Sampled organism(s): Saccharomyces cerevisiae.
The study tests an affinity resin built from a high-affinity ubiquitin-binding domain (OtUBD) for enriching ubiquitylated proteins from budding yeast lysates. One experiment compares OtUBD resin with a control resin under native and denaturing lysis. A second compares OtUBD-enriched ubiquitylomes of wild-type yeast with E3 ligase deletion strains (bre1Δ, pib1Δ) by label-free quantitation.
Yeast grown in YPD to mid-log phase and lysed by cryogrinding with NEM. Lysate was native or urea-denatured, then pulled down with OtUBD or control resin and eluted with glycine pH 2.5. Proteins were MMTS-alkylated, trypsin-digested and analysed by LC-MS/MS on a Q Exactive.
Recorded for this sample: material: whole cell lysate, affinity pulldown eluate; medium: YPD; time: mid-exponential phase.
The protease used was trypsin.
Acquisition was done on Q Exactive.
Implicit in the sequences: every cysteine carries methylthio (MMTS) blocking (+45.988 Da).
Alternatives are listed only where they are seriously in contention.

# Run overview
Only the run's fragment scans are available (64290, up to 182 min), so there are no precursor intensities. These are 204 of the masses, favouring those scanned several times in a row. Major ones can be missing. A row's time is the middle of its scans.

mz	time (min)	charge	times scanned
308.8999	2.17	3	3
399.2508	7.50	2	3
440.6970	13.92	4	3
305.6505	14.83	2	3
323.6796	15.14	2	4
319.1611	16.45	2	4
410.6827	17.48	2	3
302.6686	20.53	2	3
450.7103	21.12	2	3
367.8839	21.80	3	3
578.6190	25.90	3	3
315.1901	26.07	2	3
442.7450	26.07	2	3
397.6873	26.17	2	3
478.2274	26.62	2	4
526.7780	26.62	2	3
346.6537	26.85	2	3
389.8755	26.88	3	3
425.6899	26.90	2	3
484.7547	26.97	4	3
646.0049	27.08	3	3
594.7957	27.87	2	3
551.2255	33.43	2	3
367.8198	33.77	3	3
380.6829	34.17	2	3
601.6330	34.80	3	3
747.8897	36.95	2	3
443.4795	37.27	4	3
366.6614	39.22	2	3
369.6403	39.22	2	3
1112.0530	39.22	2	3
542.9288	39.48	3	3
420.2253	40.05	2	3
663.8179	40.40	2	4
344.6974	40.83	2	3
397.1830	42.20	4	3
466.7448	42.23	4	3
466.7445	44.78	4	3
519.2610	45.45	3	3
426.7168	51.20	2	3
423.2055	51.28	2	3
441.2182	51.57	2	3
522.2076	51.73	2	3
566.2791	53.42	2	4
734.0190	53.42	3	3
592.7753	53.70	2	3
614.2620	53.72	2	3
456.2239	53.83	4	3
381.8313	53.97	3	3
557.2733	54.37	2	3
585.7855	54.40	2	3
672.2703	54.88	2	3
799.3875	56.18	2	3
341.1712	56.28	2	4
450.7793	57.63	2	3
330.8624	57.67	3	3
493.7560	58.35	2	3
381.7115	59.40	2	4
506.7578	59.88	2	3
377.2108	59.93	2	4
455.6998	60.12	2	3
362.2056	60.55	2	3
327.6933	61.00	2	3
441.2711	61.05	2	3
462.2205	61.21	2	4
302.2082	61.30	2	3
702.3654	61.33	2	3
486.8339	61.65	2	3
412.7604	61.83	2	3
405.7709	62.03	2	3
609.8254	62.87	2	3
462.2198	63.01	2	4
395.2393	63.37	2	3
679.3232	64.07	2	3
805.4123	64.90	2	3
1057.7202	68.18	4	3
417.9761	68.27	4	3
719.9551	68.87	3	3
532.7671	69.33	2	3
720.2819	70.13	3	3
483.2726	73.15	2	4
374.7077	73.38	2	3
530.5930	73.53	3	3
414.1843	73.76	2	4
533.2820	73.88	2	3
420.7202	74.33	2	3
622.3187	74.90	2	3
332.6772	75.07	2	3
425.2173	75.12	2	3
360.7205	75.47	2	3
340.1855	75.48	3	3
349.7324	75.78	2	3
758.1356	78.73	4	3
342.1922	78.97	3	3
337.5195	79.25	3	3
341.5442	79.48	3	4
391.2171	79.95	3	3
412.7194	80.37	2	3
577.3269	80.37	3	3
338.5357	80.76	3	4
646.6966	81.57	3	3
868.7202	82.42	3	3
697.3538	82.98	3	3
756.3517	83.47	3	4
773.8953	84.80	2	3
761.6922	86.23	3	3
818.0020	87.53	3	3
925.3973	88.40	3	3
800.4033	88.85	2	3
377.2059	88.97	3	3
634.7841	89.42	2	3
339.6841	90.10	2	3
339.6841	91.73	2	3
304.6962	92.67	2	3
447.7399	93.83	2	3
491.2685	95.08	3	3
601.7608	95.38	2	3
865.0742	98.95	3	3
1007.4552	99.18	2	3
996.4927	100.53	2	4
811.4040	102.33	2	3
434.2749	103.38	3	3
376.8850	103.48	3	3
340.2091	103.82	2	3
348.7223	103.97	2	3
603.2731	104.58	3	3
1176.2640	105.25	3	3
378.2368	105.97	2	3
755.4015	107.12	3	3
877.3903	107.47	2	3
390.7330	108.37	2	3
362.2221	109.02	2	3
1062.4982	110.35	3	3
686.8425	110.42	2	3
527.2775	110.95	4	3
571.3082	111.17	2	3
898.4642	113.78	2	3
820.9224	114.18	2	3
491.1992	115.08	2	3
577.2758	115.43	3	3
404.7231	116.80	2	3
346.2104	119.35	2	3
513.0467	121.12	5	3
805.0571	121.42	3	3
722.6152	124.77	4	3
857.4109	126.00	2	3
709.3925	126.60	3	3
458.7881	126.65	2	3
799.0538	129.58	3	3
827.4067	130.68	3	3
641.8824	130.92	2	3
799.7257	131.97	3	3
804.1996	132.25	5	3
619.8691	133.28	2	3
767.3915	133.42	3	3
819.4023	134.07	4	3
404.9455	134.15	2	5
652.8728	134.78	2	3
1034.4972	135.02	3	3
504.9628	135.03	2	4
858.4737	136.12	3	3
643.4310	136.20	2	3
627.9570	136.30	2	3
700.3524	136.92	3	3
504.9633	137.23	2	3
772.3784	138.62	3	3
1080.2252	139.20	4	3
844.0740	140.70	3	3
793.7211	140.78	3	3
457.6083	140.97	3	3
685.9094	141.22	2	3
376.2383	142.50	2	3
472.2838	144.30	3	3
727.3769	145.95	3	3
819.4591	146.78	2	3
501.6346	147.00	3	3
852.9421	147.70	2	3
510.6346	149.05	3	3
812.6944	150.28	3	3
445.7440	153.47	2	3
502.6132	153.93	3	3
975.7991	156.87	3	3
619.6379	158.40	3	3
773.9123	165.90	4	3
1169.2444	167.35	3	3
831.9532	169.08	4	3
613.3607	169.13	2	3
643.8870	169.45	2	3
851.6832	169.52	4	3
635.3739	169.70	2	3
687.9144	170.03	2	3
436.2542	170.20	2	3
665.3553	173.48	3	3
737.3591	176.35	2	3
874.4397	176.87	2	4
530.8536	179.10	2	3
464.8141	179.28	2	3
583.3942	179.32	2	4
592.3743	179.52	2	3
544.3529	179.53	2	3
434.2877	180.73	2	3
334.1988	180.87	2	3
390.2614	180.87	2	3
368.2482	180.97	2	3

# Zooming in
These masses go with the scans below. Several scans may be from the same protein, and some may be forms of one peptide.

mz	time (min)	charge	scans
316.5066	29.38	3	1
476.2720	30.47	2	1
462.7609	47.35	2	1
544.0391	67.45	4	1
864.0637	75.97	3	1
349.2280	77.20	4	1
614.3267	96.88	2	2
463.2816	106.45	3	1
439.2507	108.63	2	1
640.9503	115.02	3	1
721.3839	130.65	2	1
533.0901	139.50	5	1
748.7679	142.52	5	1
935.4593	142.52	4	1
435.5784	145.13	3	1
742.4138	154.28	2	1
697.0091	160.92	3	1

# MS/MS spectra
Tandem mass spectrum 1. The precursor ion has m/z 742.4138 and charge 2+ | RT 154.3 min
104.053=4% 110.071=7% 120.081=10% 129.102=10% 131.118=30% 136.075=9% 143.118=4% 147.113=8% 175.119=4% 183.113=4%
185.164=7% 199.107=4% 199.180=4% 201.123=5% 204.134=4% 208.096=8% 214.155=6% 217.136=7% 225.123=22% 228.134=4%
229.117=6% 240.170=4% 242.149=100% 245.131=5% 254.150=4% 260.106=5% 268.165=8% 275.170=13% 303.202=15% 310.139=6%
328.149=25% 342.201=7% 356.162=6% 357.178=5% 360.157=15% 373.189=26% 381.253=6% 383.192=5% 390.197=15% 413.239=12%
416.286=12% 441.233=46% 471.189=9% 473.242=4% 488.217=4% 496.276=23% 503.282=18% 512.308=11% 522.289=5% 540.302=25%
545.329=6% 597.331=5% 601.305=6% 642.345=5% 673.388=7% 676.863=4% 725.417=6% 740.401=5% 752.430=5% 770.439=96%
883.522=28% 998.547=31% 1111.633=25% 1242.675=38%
Matched peaks: 147.113 y(1) +K; 275.170 y(3) +GA; 390.197 y(4) +D; 503.282 y(5) +I; 673.388 y(7) +GI; 770.439 y(8) +P; 883.522 y(9) +L; 998.547 y(10) +D; 1111.633 y(11) +L; 1242.675 y(12) +M; 242.149 b(2) +IQ; 373.189 b(3) +M; 601.305 b(5) +LD; 129.102 y(1)-H2O; 201.123 y(2)-NH3; 752.430 y(8)-H2O; 676.863 y(13)-H2O(2+); 225.123 b(2)-NH3; 356.162 b(3)-NH3; 214.155 a(2); 217.136 int. ML-CO; 229.117 int. LD; 245.131 int. ML; 260.106 int. QM; 268.165 int. LPG; 342.201 int. LDL; 357.178 int. IDGA; 360.157 int. MLD; 383.192 int. DLPG; 473.242 int. MLDL; 488.217 int. QMLD; 496.276 int. PGIID; 104.053 Imm-M
Peptide matches:
* IQMLDLPGIIDGAK - high

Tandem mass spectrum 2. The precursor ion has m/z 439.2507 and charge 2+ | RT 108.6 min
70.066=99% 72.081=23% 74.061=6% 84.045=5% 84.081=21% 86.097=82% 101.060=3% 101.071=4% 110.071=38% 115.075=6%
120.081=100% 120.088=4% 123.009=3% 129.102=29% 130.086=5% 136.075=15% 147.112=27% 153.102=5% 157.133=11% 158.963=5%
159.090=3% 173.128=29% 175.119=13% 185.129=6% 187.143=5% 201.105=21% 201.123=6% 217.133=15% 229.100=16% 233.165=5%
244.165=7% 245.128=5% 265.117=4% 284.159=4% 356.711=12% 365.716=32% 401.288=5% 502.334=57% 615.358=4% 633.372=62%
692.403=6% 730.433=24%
Matched peaks: 175.119 y(1) +R; 401.288 y(3) +LI; 502.334 y(4) +T; 633.372 y(5) +M; 730.433 y(6) +P; 365.716 y(6)(2+); 245.128 b(2) +FP; 615.358 y(5)-H2O; 356.711 y(6)-H2O(2+); 217.133 a(2); 201.105 int. PM-CO; 229.100 int. PM; 70.066 Imm-P; 74.061 Imm-T; 86.097 Imm-L/I; 120.081 Imm-F
Peptide matches:
* FPMTLIR - high

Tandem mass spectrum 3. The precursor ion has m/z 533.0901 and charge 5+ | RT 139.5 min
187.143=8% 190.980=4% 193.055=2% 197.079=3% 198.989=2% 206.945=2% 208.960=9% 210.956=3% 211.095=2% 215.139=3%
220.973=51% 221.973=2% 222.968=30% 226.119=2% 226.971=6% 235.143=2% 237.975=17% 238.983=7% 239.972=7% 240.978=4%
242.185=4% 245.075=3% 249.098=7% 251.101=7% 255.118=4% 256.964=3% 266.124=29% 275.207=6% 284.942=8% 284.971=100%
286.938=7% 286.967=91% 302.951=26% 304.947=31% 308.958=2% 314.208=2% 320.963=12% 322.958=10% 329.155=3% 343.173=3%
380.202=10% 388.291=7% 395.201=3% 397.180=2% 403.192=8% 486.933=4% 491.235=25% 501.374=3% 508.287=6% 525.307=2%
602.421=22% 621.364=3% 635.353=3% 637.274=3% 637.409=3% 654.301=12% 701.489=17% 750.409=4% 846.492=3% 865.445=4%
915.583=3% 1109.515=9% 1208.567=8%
Matched peaks: 275.207 y(2) +KK; 388.291 y(3) +L; 501.374 y(4) +I; 602.421 y(5) +T; 701.489 y(6) +V; 915.583 y(8) +DV; 266.124 b(2) +HQ; 491.235 b(4) +PQ; 654.301 b(5) +Y; 249.098 b(2)-NH3; 637.274 b(5)-NH3; 397.180 b(7)-NH3(2+); 314.208 int. VTI; 395.201 int. GLSH
Peptide matches:
* HQPQYVGLSHILEDEDVVTILKK - fairly high

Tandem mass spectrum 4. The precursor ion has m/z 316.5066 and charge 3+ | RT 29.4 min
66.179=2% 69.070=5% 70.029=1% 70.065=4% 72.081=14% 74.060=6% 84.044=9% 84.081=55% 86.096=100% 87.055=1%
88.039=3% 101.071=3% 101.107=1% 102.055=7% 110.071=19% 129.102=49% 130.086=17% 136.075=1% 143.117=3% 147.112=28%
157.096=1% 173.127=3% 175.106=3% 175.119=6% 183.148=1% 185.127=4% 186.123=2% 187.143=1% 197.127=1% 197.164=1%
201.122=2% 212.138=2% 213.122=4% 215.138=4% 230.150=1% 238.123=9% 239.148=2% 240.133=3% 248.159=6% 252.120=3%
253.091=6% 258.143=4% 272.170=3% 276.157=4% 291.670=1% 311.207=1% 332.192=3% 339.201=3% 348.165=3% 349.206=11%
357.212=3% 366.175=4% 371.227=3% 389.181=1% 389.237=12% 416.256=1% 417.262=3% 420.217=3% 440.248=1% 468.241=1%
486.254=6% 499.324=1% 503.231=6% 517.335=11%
Matched peaks: 147.112 y(1) +K; 74.060 y(1)(2+); 332.192 y(3) +GQ; 291.670 y(5)(2+) +HL; 253.091 b(2) +HD; 366.175 b(3) +L; 503.231 b(4) +H; 252.120 b(4)(2+); 129.102 y(1)-H2O; 130.086 y(1)-NH3; 258.143 y(2)-NH3; 348.165 b(3)-H2O; 84.044 Imm-Q-NH3; 84.081 Imm-K-NH3; 86.096 Imm-L/I; 88.039 Imm-D; 101.071 Imm-Q; 101.107 Imm-K; 110.071 Imm-H
Peptide matches:
* HDLHLGQK - high

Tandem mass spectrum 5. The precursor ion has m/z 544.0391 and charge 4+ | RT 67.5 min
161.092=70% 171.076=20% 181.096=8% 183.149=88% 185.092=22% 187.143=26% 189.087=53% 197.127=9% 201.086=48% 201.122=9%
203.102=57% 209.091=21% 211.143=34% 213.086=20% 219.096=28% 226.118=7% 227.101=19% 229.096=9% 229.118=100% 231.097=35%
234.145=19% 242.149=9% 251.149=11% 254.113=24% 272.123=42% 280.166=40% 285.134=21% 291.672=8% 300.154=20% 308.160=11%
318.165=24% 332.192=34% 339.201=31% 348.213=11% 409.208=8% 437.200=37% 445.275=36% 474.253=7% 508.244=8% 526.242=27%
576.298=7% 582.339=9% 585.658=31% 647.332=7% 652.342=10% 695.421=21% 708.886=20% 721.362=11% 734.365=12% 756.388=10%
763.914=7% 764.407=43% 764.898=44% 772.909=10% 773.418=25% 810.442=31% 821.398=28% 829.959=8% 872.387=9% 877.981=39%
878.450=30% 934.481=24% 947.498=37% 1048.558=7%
Matched peaks: 332.192 y(3) +GQK; 445.275 y(4) +L; 582.339 y(5) +H; 291.672 y(5)(2+); 695.421 y(6) +L; 348.213 y(6)(2+); 810.442 y(7) +D; 947.498 y(8) +H; 474.253 y(8)(2+); 652.342 y(11)(2+) +NNK; 708.886 y(12)(2+) +L; 772.909 y(13)(2+) +Q; 877.981 y(15)(2+) +PI; 585.658 y(15)(3+); 189.087 b(2) +ST; 763.914 y(13)-H2O(2+); 764.407 y(13)-NH3(2+); 171.076 b(2)-H2O; 272.123 b(3)-H2O; 161.092 a(2); 339.201 int. PIQ
Peptide matches:
* STTEPIQLNNKHDLHLGQK - high

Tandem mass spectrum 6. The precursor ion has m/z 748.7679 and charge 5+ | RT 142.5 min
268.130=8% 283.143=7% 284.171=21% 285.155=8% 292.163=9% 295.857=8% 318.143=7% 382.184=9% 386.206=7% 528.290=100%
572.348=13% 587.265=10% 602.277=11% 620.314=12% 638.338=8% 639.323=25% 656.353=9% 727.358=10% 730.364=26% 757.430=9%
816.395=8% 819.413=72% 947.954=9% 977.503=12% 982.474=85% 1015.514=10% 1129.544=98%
Matched peaks: 284.171 y(2) +HK; 528.290 y(4) +PF; 656.353 y(5) +Q; 819.413 y(6) +Y; 982.474 y(7) +Y; 1129.544 y(8) +F; 816.395 y(13)(2+); 285.155 b(3) +NVA; 386.206 b(4) +T; 639.323 y(5)-NH3; 268.130 b(3)-NH3; 292.163 int. YK; 382.184 int. PFH
Peptide matches:
* NVATYKPIDENNKDLIYDTSNSLFYYQPFHK as its M+2 isotope - low
* NVATYKPIDEN(deam)NKDLIYDTSNSLFYYQPFHK as its M+1 isotope - very low
* NVATYKPIDENN(deam)KDLIYDTSNSLFYYQPFHK as its M+1 isotope - very low
The 1 Da shift has two readings: isotope or deamidation.

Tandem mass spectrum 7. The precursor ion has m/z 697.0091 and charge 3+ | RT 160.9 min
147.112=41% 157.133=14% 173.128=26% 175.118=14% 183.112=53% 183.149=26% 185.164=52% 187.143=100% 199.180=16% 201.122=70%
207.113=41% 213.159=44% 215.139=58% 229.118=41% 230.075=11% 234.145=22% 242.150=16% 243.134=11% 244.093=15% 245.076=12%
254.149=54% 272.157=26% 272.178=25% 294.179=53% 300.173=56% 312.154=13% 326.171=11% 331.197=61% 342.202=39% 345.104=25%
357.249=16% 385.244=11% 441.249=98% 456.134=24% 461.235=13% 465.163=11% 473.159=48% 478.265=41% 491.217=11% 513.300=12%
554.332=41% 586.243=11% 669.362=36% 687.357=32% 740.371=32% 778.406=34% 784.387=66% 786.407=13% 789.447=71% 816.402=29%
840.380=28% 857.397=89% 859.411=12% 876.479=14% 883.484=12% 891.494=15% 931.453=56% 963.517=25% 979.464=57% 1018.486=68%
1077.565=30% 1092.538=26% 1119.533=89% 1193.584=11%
Matched peaks: 147.112 y(1) +K; 294.179 y(2) +F; 441.249 y(3) +F; 554.332 y(4) +I; 669.362 y(5) +D; 784.387 y(6) +D; 931.453 y(7) +F; 1018.486 y(8) +S; 1119.533 y(9) +T; 201.122 b(2) +LS; 272.157 b(3) +A; 385.244 b(4) +L; 513.300 b(5) +Q; 857.397 b(8) +DND; 979.464 y(17)-H2O(2+); 183.112 b(2)-H2O; 254.149 b(3)-H2O; 173.128 a(2); 357.249 a(4); 187.143 int. IT-CO; 215.139 int. IT; 229.118 int. DI; 230.075 int. DN; 242.150 int. LQ; 244.093 int. QD; 345.104 int. DND; 465.163 int. SFDD; 473.159 int. QDND
Peptide matches:
* LSALQDNDITSFDDIFFK - high

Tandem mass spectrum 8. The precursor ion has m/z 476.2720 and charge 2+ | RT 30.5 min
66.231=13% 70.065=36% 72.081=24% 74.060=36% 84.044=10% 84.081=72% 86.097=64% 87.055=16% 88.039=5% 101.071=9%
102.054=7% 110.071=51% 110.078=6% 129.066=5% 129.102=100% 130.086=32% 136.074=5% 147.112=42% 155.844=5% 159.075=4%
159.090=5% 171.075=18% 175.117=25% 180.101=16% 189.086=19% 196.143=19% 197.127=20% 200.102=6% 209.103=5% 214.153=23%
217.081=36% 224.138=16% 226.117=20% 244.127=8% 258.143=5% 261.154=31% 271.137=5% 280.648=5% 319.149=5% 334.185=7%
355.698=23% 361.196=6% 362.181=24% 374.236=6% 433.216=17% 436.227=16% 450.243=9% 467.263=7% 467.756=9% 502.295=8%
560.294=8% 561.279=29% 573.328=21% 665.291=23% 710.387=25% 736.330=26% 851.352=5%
Matched peaks: 147.112 y(1) +K; 261.154 y(2) +N; 374.236 y(3) +I; 502.295 y(4) +Q; 573.328 y(5) +A; 710.387 y(6) +H; 355.698 y(6)(2+); 450.243 b(4); 129.102 y(1)-H2O; 130.086 y(1)-NH3; 244.127 y(2)-NH3; 224.138 b(2)-H2O; 361.196 b(3)-H2O; 362.181 b(3)-NH3; 433.216 b(4)-NH3; 560.294 b(5)-H2O; 561.279 b(5)-NH3; 280.648 b(5)-H2O(2+); 101.071 a(1); 214.153 a(2); 467.263 prec-H2O(2+); 467.756 prec-NH3(2+); 200.102 int. AQ; 209.103 int. HA; 84.044 Imm-Q-NH3; 84.081 Imm-K-NH3; 86.097 Imm-L/I; 87.055 Imm-N; 110.071 Imm-H
Peptide matches:
* QLHAQINK - high
Apparently also in the isolation window: TDANDNFR [z=2] - 175.117 y(1); 217.081 b(2); 436.227 y(3); 665.291 y(5); 736.330 y(6); 851.352 y(7)

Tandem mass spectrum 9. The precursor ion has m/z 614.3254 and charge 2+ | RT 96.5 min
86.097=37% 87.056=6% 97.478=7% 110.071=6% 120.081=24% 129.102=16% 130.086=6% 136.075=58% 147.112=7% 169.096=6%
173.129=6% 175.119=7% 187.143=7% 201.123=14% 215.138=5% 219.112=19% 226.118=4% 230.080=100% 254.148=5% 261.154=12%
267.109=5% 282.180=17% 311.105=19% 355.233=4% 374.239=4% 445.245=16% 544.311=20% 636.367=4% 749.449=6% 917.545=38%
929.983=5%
Matched peaks: 147.112 y(1) +K; 261.154 y(2) +N; 374.239 y(3) +L; 636.367 y(5) +YV; 749.449 y(6) +I; 917.545 y(8) +PA; 311.105 b(2) +YM(ox); 129.102 y(1)-H2O; 130.086 y(1)-NH3; 282.180 int. PAI; 445.245 int. PAIY; 544.311 int. PAIYV; 86.097 Imm-L/I; 87.056 Imm-N; 136.075 Imm-Y
Peptide matches:
* YM(ox)PAIYVLNK - high

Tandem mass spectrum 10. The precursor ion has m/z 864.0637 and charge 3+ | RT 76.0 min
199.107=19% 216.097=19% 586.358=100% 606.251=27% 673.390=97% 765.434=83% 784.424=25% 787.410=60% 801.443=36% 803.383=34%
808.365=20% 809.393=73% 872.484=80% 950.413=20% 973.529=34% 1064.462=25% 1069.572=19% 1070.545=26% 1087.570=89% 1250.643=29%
Matched peaks: 586.358 y(5); 673.390 y(6) +S; 801.443 y(7) +Q; 872.484 y(8) +A; 973.529 y(9) +T; 1087.570 y(10) +N; 1250.643 y(11) +Y; 199.107 b(2) +TP; 808.365 b(7); 950.413 b(9) +AA; 1064.462 b(10) +N; 784.424 y(7)-NH3; 1069.572 y(10)-H2O; 1070.545 y(10)-NH3; 216.097 int. NT
Peptide matches:
* TPTPTYM(ox)AANM(ox)EYNTAQSPQTLK - high

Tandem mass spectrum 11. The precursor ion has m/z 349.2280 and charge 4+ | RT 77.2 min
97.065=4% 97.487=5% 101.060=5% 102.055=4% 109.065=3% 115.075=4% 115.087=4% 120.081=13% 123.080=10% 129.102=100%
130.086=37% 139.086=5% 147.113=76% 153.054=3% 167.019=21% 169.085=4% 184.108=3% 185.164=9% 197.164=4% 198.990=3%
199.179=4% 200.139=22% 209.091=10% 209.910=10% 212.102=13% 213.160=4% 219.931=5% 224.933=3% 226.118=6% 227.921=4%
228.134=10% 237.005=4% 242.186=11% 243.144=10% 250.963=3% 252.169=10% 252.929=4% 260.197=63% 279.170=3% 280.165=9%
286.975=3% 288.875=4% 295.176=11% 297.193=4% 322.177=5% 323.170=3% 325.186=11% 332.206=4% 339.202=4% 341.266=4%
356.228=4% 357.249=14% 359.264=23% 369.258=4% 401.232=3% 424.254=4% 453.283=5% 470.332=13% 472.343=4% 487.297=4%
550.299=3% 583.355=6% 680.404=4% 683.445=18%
Matched peaks: 147.113 y(1) +K; 260.197 y(2) +L; 359.264 y(3) +V; 472.343 y(4) +I; 683.445 y(6) +PN; 243.144 b(2) +NK; 356.228 b(3) +I; 583.355 b(5) +NL; 129.102 y(1)-H2O; 130.086 y(1)-NH3; 242.186 y(2)-H2O; 226.118 b(2)-NH3; 339.202 b(3)-NH3; 325.186 int. PNI; 424.254 int. PNIV; 453.283 int. NLKP
Peptide matches:
* NKINLKPNIVLK - high

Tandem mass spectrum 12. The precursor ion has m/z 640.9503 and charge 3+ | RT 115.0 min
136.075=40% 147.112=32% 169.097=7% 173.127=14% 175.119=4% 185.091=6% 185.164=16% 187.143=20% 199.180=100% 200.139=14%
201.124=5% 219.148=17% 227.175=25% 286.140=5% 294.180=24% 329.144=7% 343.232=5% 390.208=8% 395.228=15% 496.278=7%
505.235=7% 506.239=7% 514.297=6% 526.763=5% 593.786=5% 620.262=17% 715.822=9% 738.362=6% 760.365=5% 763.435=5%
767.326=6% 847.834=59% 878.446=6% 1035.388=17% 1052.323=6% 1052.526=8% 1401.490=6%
Matched peaks: 147.112 y(1) +K; 294.180 y(2) +F; 395.228 y(3) +T; 496.278 y(4) +T; 593.786 y(9)(2+); 715.822 y(11)(2+) +ED; 847.834 y(13)(2+) +CD; 227.175 b(2) +LI; 199.180 a(2)
Peptide matches:
* LICDEDREEEFTTFK - high

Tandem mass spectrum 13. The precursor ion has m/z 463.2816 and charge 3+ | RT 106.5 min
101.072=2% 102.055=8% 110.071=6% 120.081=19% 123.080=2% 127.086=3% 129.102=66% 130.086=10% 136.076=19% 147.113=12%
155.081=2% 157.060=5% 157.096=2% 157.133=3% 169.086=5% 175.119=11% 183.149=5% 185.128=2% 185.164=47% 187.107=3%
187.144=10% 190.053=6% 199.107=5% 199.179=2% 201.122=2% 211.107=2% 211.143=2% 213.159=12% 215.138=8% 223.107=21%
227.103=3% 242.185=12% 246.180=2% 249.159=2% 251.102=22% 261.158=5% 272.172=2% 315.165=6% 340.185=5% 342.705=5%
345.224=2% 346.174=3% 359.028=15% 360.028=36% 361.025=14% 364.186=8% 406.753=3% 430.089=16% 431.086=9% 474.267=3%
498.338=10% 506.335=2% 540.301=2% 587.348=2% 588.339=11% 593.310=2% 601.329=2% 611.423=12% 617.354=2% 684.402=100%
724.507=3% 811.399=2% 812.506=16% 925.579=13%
Matched peaks: 175.119 y(1) +R; 345.224 y(3) +VA; 474.267 y(4) +E; 587.348 y(5) +L; 684.402 y(6) +P; 342.705 y(6)(2+); 406.753 y(7)(2+) +K; 925.579 y(8) +L; 588.339 y(10)(2+) +SY; 213.159 b(2) +VL; 185.164 a(2); 340.185 int. PLE; 346.174 int. LSY-H2O; 364.186 int. LSY; 102.055 Imm-E; 136.076 Imm-Y
Peptide matches:
* VLSYLKPLEVAR - high

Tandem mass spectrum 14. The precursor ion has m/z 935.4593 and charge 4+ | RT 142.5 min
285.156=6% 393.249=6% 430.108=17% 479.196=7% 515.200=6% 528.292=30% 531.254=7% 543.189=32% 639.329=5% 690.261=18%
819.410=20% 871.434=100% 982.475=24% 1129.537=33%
Matched peaks: 528.292 y(4); 819.410 y(6) +YQ; 982.475 y(7) +Y; 1129.537 y(8) +F; 285.156 b(3) +NVA; 639.329 y(5)-NH3; 531.254 b(5)-H2O
Peptide matches:
* NVATYKPIDENNKDLIYDTSNSLFYYQPFHK as its M+1 isotope - low

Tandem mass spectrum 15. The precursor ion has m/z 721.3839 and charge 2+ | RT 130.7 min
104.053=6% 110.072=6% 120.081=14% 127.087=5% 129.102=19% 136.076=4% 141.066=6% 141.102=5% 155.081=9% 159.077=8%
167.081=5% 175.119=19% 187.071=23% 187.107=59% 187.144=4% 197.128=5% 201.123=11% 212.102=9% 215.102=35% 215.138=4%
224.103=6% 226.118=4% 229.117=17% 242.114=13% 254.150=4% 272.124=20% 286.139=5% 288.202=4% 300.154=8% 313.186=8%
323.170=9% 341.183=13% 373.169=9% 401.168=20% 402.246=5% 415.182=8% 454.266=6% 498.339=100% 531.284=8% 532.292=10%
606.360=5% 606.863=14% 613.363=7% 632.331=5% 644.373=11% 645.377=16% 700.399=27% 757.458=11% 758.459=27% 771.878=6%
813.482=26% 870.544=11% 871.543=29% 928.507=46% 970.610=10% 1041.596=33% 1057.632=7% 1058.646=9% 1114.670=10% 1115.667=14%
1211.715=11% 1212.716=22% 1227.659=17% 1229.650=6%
Matched peaks: 175.119 y(1) +R; 288.202 y(2) +L; 498.339 y(4) +PI; 613.363 y(5) +D; 700.399 y(6) +S; 813.482 y(7) +L; 928.507 y(8) +D; 1041.596 y(9) +I; 1227.659 y(11) +GE; 215.102 b(2) +DV; 272.124 b(3) +G; 401.168 b(4) +E; 187.107 a(2); 373.169 a(4); 159.077 int. GE-CO; 187.071 int. GE; 201.123 int. LS; 229.117 int. ID; 286.139 int. VGE; 300.154 int. GEI; 415.182 int. GEID
Peptide matches:
* DVGEIDLSDPILR - fairly high

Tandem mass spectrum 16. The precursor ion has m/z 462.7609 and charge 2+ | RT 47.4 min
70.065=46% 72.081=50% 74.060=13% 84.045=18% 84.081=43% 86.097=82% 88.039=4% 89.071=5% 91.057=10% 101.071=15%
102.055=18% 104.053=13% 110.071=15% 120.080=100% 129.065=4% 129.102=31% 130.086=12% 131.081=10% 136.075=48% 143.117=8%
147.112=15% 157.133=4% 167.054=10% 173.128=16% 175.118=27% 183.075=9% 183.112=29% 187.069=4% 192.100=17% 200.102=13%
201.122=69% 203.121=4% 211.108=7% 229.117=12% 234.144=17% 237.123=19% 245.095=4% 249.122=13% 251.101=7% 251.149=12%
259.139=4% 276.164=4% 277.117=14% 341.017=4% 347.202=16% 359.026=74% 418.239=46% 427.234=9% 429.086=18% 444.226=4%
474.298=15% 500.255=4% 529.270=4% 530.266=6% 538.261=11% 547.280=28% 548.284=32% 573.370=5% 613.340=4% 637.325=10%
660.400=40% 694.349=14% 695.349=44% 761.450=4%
Matched peaks: 175.118 y(1) +R; 276.164 y(2) +T; 474.298 y(4) +VV; 573.370 y(5) +V; 660.400 y(6) +S; 761.450 y(7) +T; 259.139 y(2)-NH3; 237.123 a(2); 72.081 Imm-V; 74.060 Imm-T; 136.075 Imm-Y
Peptide matches:
* YTSVVVTR - high
Apparently also in the isolation window: EVFEAATR [z=2] - 229.117 b(2); 347.202 y(3); 418.239 y(4); 547.280 y(5); 694.349 y(6)

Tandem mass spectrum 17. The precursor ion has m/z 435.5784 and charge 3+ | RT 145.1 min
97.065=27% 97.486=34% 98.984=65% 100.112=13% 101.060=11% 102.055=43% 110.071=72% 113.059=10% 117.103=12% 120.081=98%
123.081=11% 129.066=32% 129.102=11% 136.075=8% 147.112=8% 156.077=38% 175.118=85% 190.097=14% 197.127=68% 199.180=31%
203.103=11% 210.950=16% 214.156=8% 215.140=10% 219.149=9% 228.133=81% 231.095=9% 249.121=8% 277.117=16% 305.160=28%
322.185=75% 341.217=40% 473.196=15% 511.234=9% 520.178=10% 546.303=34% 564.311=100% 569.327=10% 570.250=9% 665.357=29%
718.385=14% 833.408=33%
Matched peaks: 175.118 y(1) +R; 322.185 y(2) +F; 564.311 y(4) +EI; 665.357 y(5) +T; 228.133 b(2) +VQ; 341.217 b(3) +L; 569.327 b(5) +LD; 305.160 y(2)-NH3; 546.303 y(4)-H2O; 718.385 y(6)-H2O; 833.408 y(7)-H2O; 203.103 int. TE-CO; 231.095 int. TE; 102.055 Imm-E; 120.081 Imm-F
Peptide matches:
* VQLLDATEIFR - high

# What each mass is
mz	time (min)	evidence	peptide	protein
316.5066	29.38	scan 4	HDLHLGQK	TY1B-PR1 (or a close relative)
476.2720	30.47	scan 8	QLHAQINK	STE4
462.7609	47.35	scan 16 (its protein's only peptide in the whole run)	YTSVVVTR	SGV1 (rests on one peptide)
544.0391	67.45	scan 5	STTEPIQLNNKHDLHLGQK	TY1B-PR1 (or a close relative)
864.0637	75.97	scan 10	TPTPTYM(ox)AANM(ox)EYNTAQSPQTLK	STE4
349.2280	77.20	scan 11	NKINLKPNIVLK	STE4
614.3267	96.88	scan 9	YM(ox)PAIYVLNK	RBG1
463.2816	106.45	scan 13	VLSYLKPLEVAR	GCN2
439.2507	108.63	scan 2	FPMTLIR	YPR089W
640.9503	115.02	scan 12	LICDEDREEEFTTFK	YPR089W
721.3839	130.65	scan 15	DVGEIDLSDPILR	YPR089W
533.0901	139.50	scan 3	HQPQYVGLSHILEDEDVVTILKK	RBG1
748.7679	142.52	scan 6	NVATYKPIDENNKDLIYDTSNSLFYYQPFHK as its M+2 isotope (uncertain)	YPR089W
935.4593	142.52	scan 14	NVATYKPIDENNKDLIYDTSNSLFYYQPFHK as its M+1 isotope (uncertain)	YPR089W, if the peptide is right
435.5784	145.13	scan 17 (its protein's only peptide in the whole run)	VQLLDATEIFR	ERV14 (rests on one peptide)
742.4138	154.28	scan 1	IQMLDLPGIIDGAK	RBG1
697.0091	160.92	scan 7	LSALQDNDITSFDDIFFK	UTP8

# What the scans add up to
- Scans 1, 3 and 9: 3 peptides of Ribosome-interacting GTPase 1 (RBG1, P39729). These scans cover residues 114-127, 242-251 and 347-369 of its 369 residues.
- Scans 2, 6, 12 and 15: 4 peptides of Dilute domain-containing protein YPR089W (YPR089W, O13585). These scans cover residues 55-69 and 622-672 of its 888 residues. Scan 14 may belong here too.
- Scans 4 and 5: 2 peptides of Transposon Ty1-PR1 Gag-Pol polyprotein (TY1B-PR1, P0C2I9). These scans cover residues 420-438 of its 1755 residues. Each could also come from a close relative.
- Scans 8, 10 and 11: 3 peptides of Guanine nucleotide-binding protein subunit beta (STE4, P18851). These scans cover residues 48-55, 78-89 and 318-340 of its 423 residues.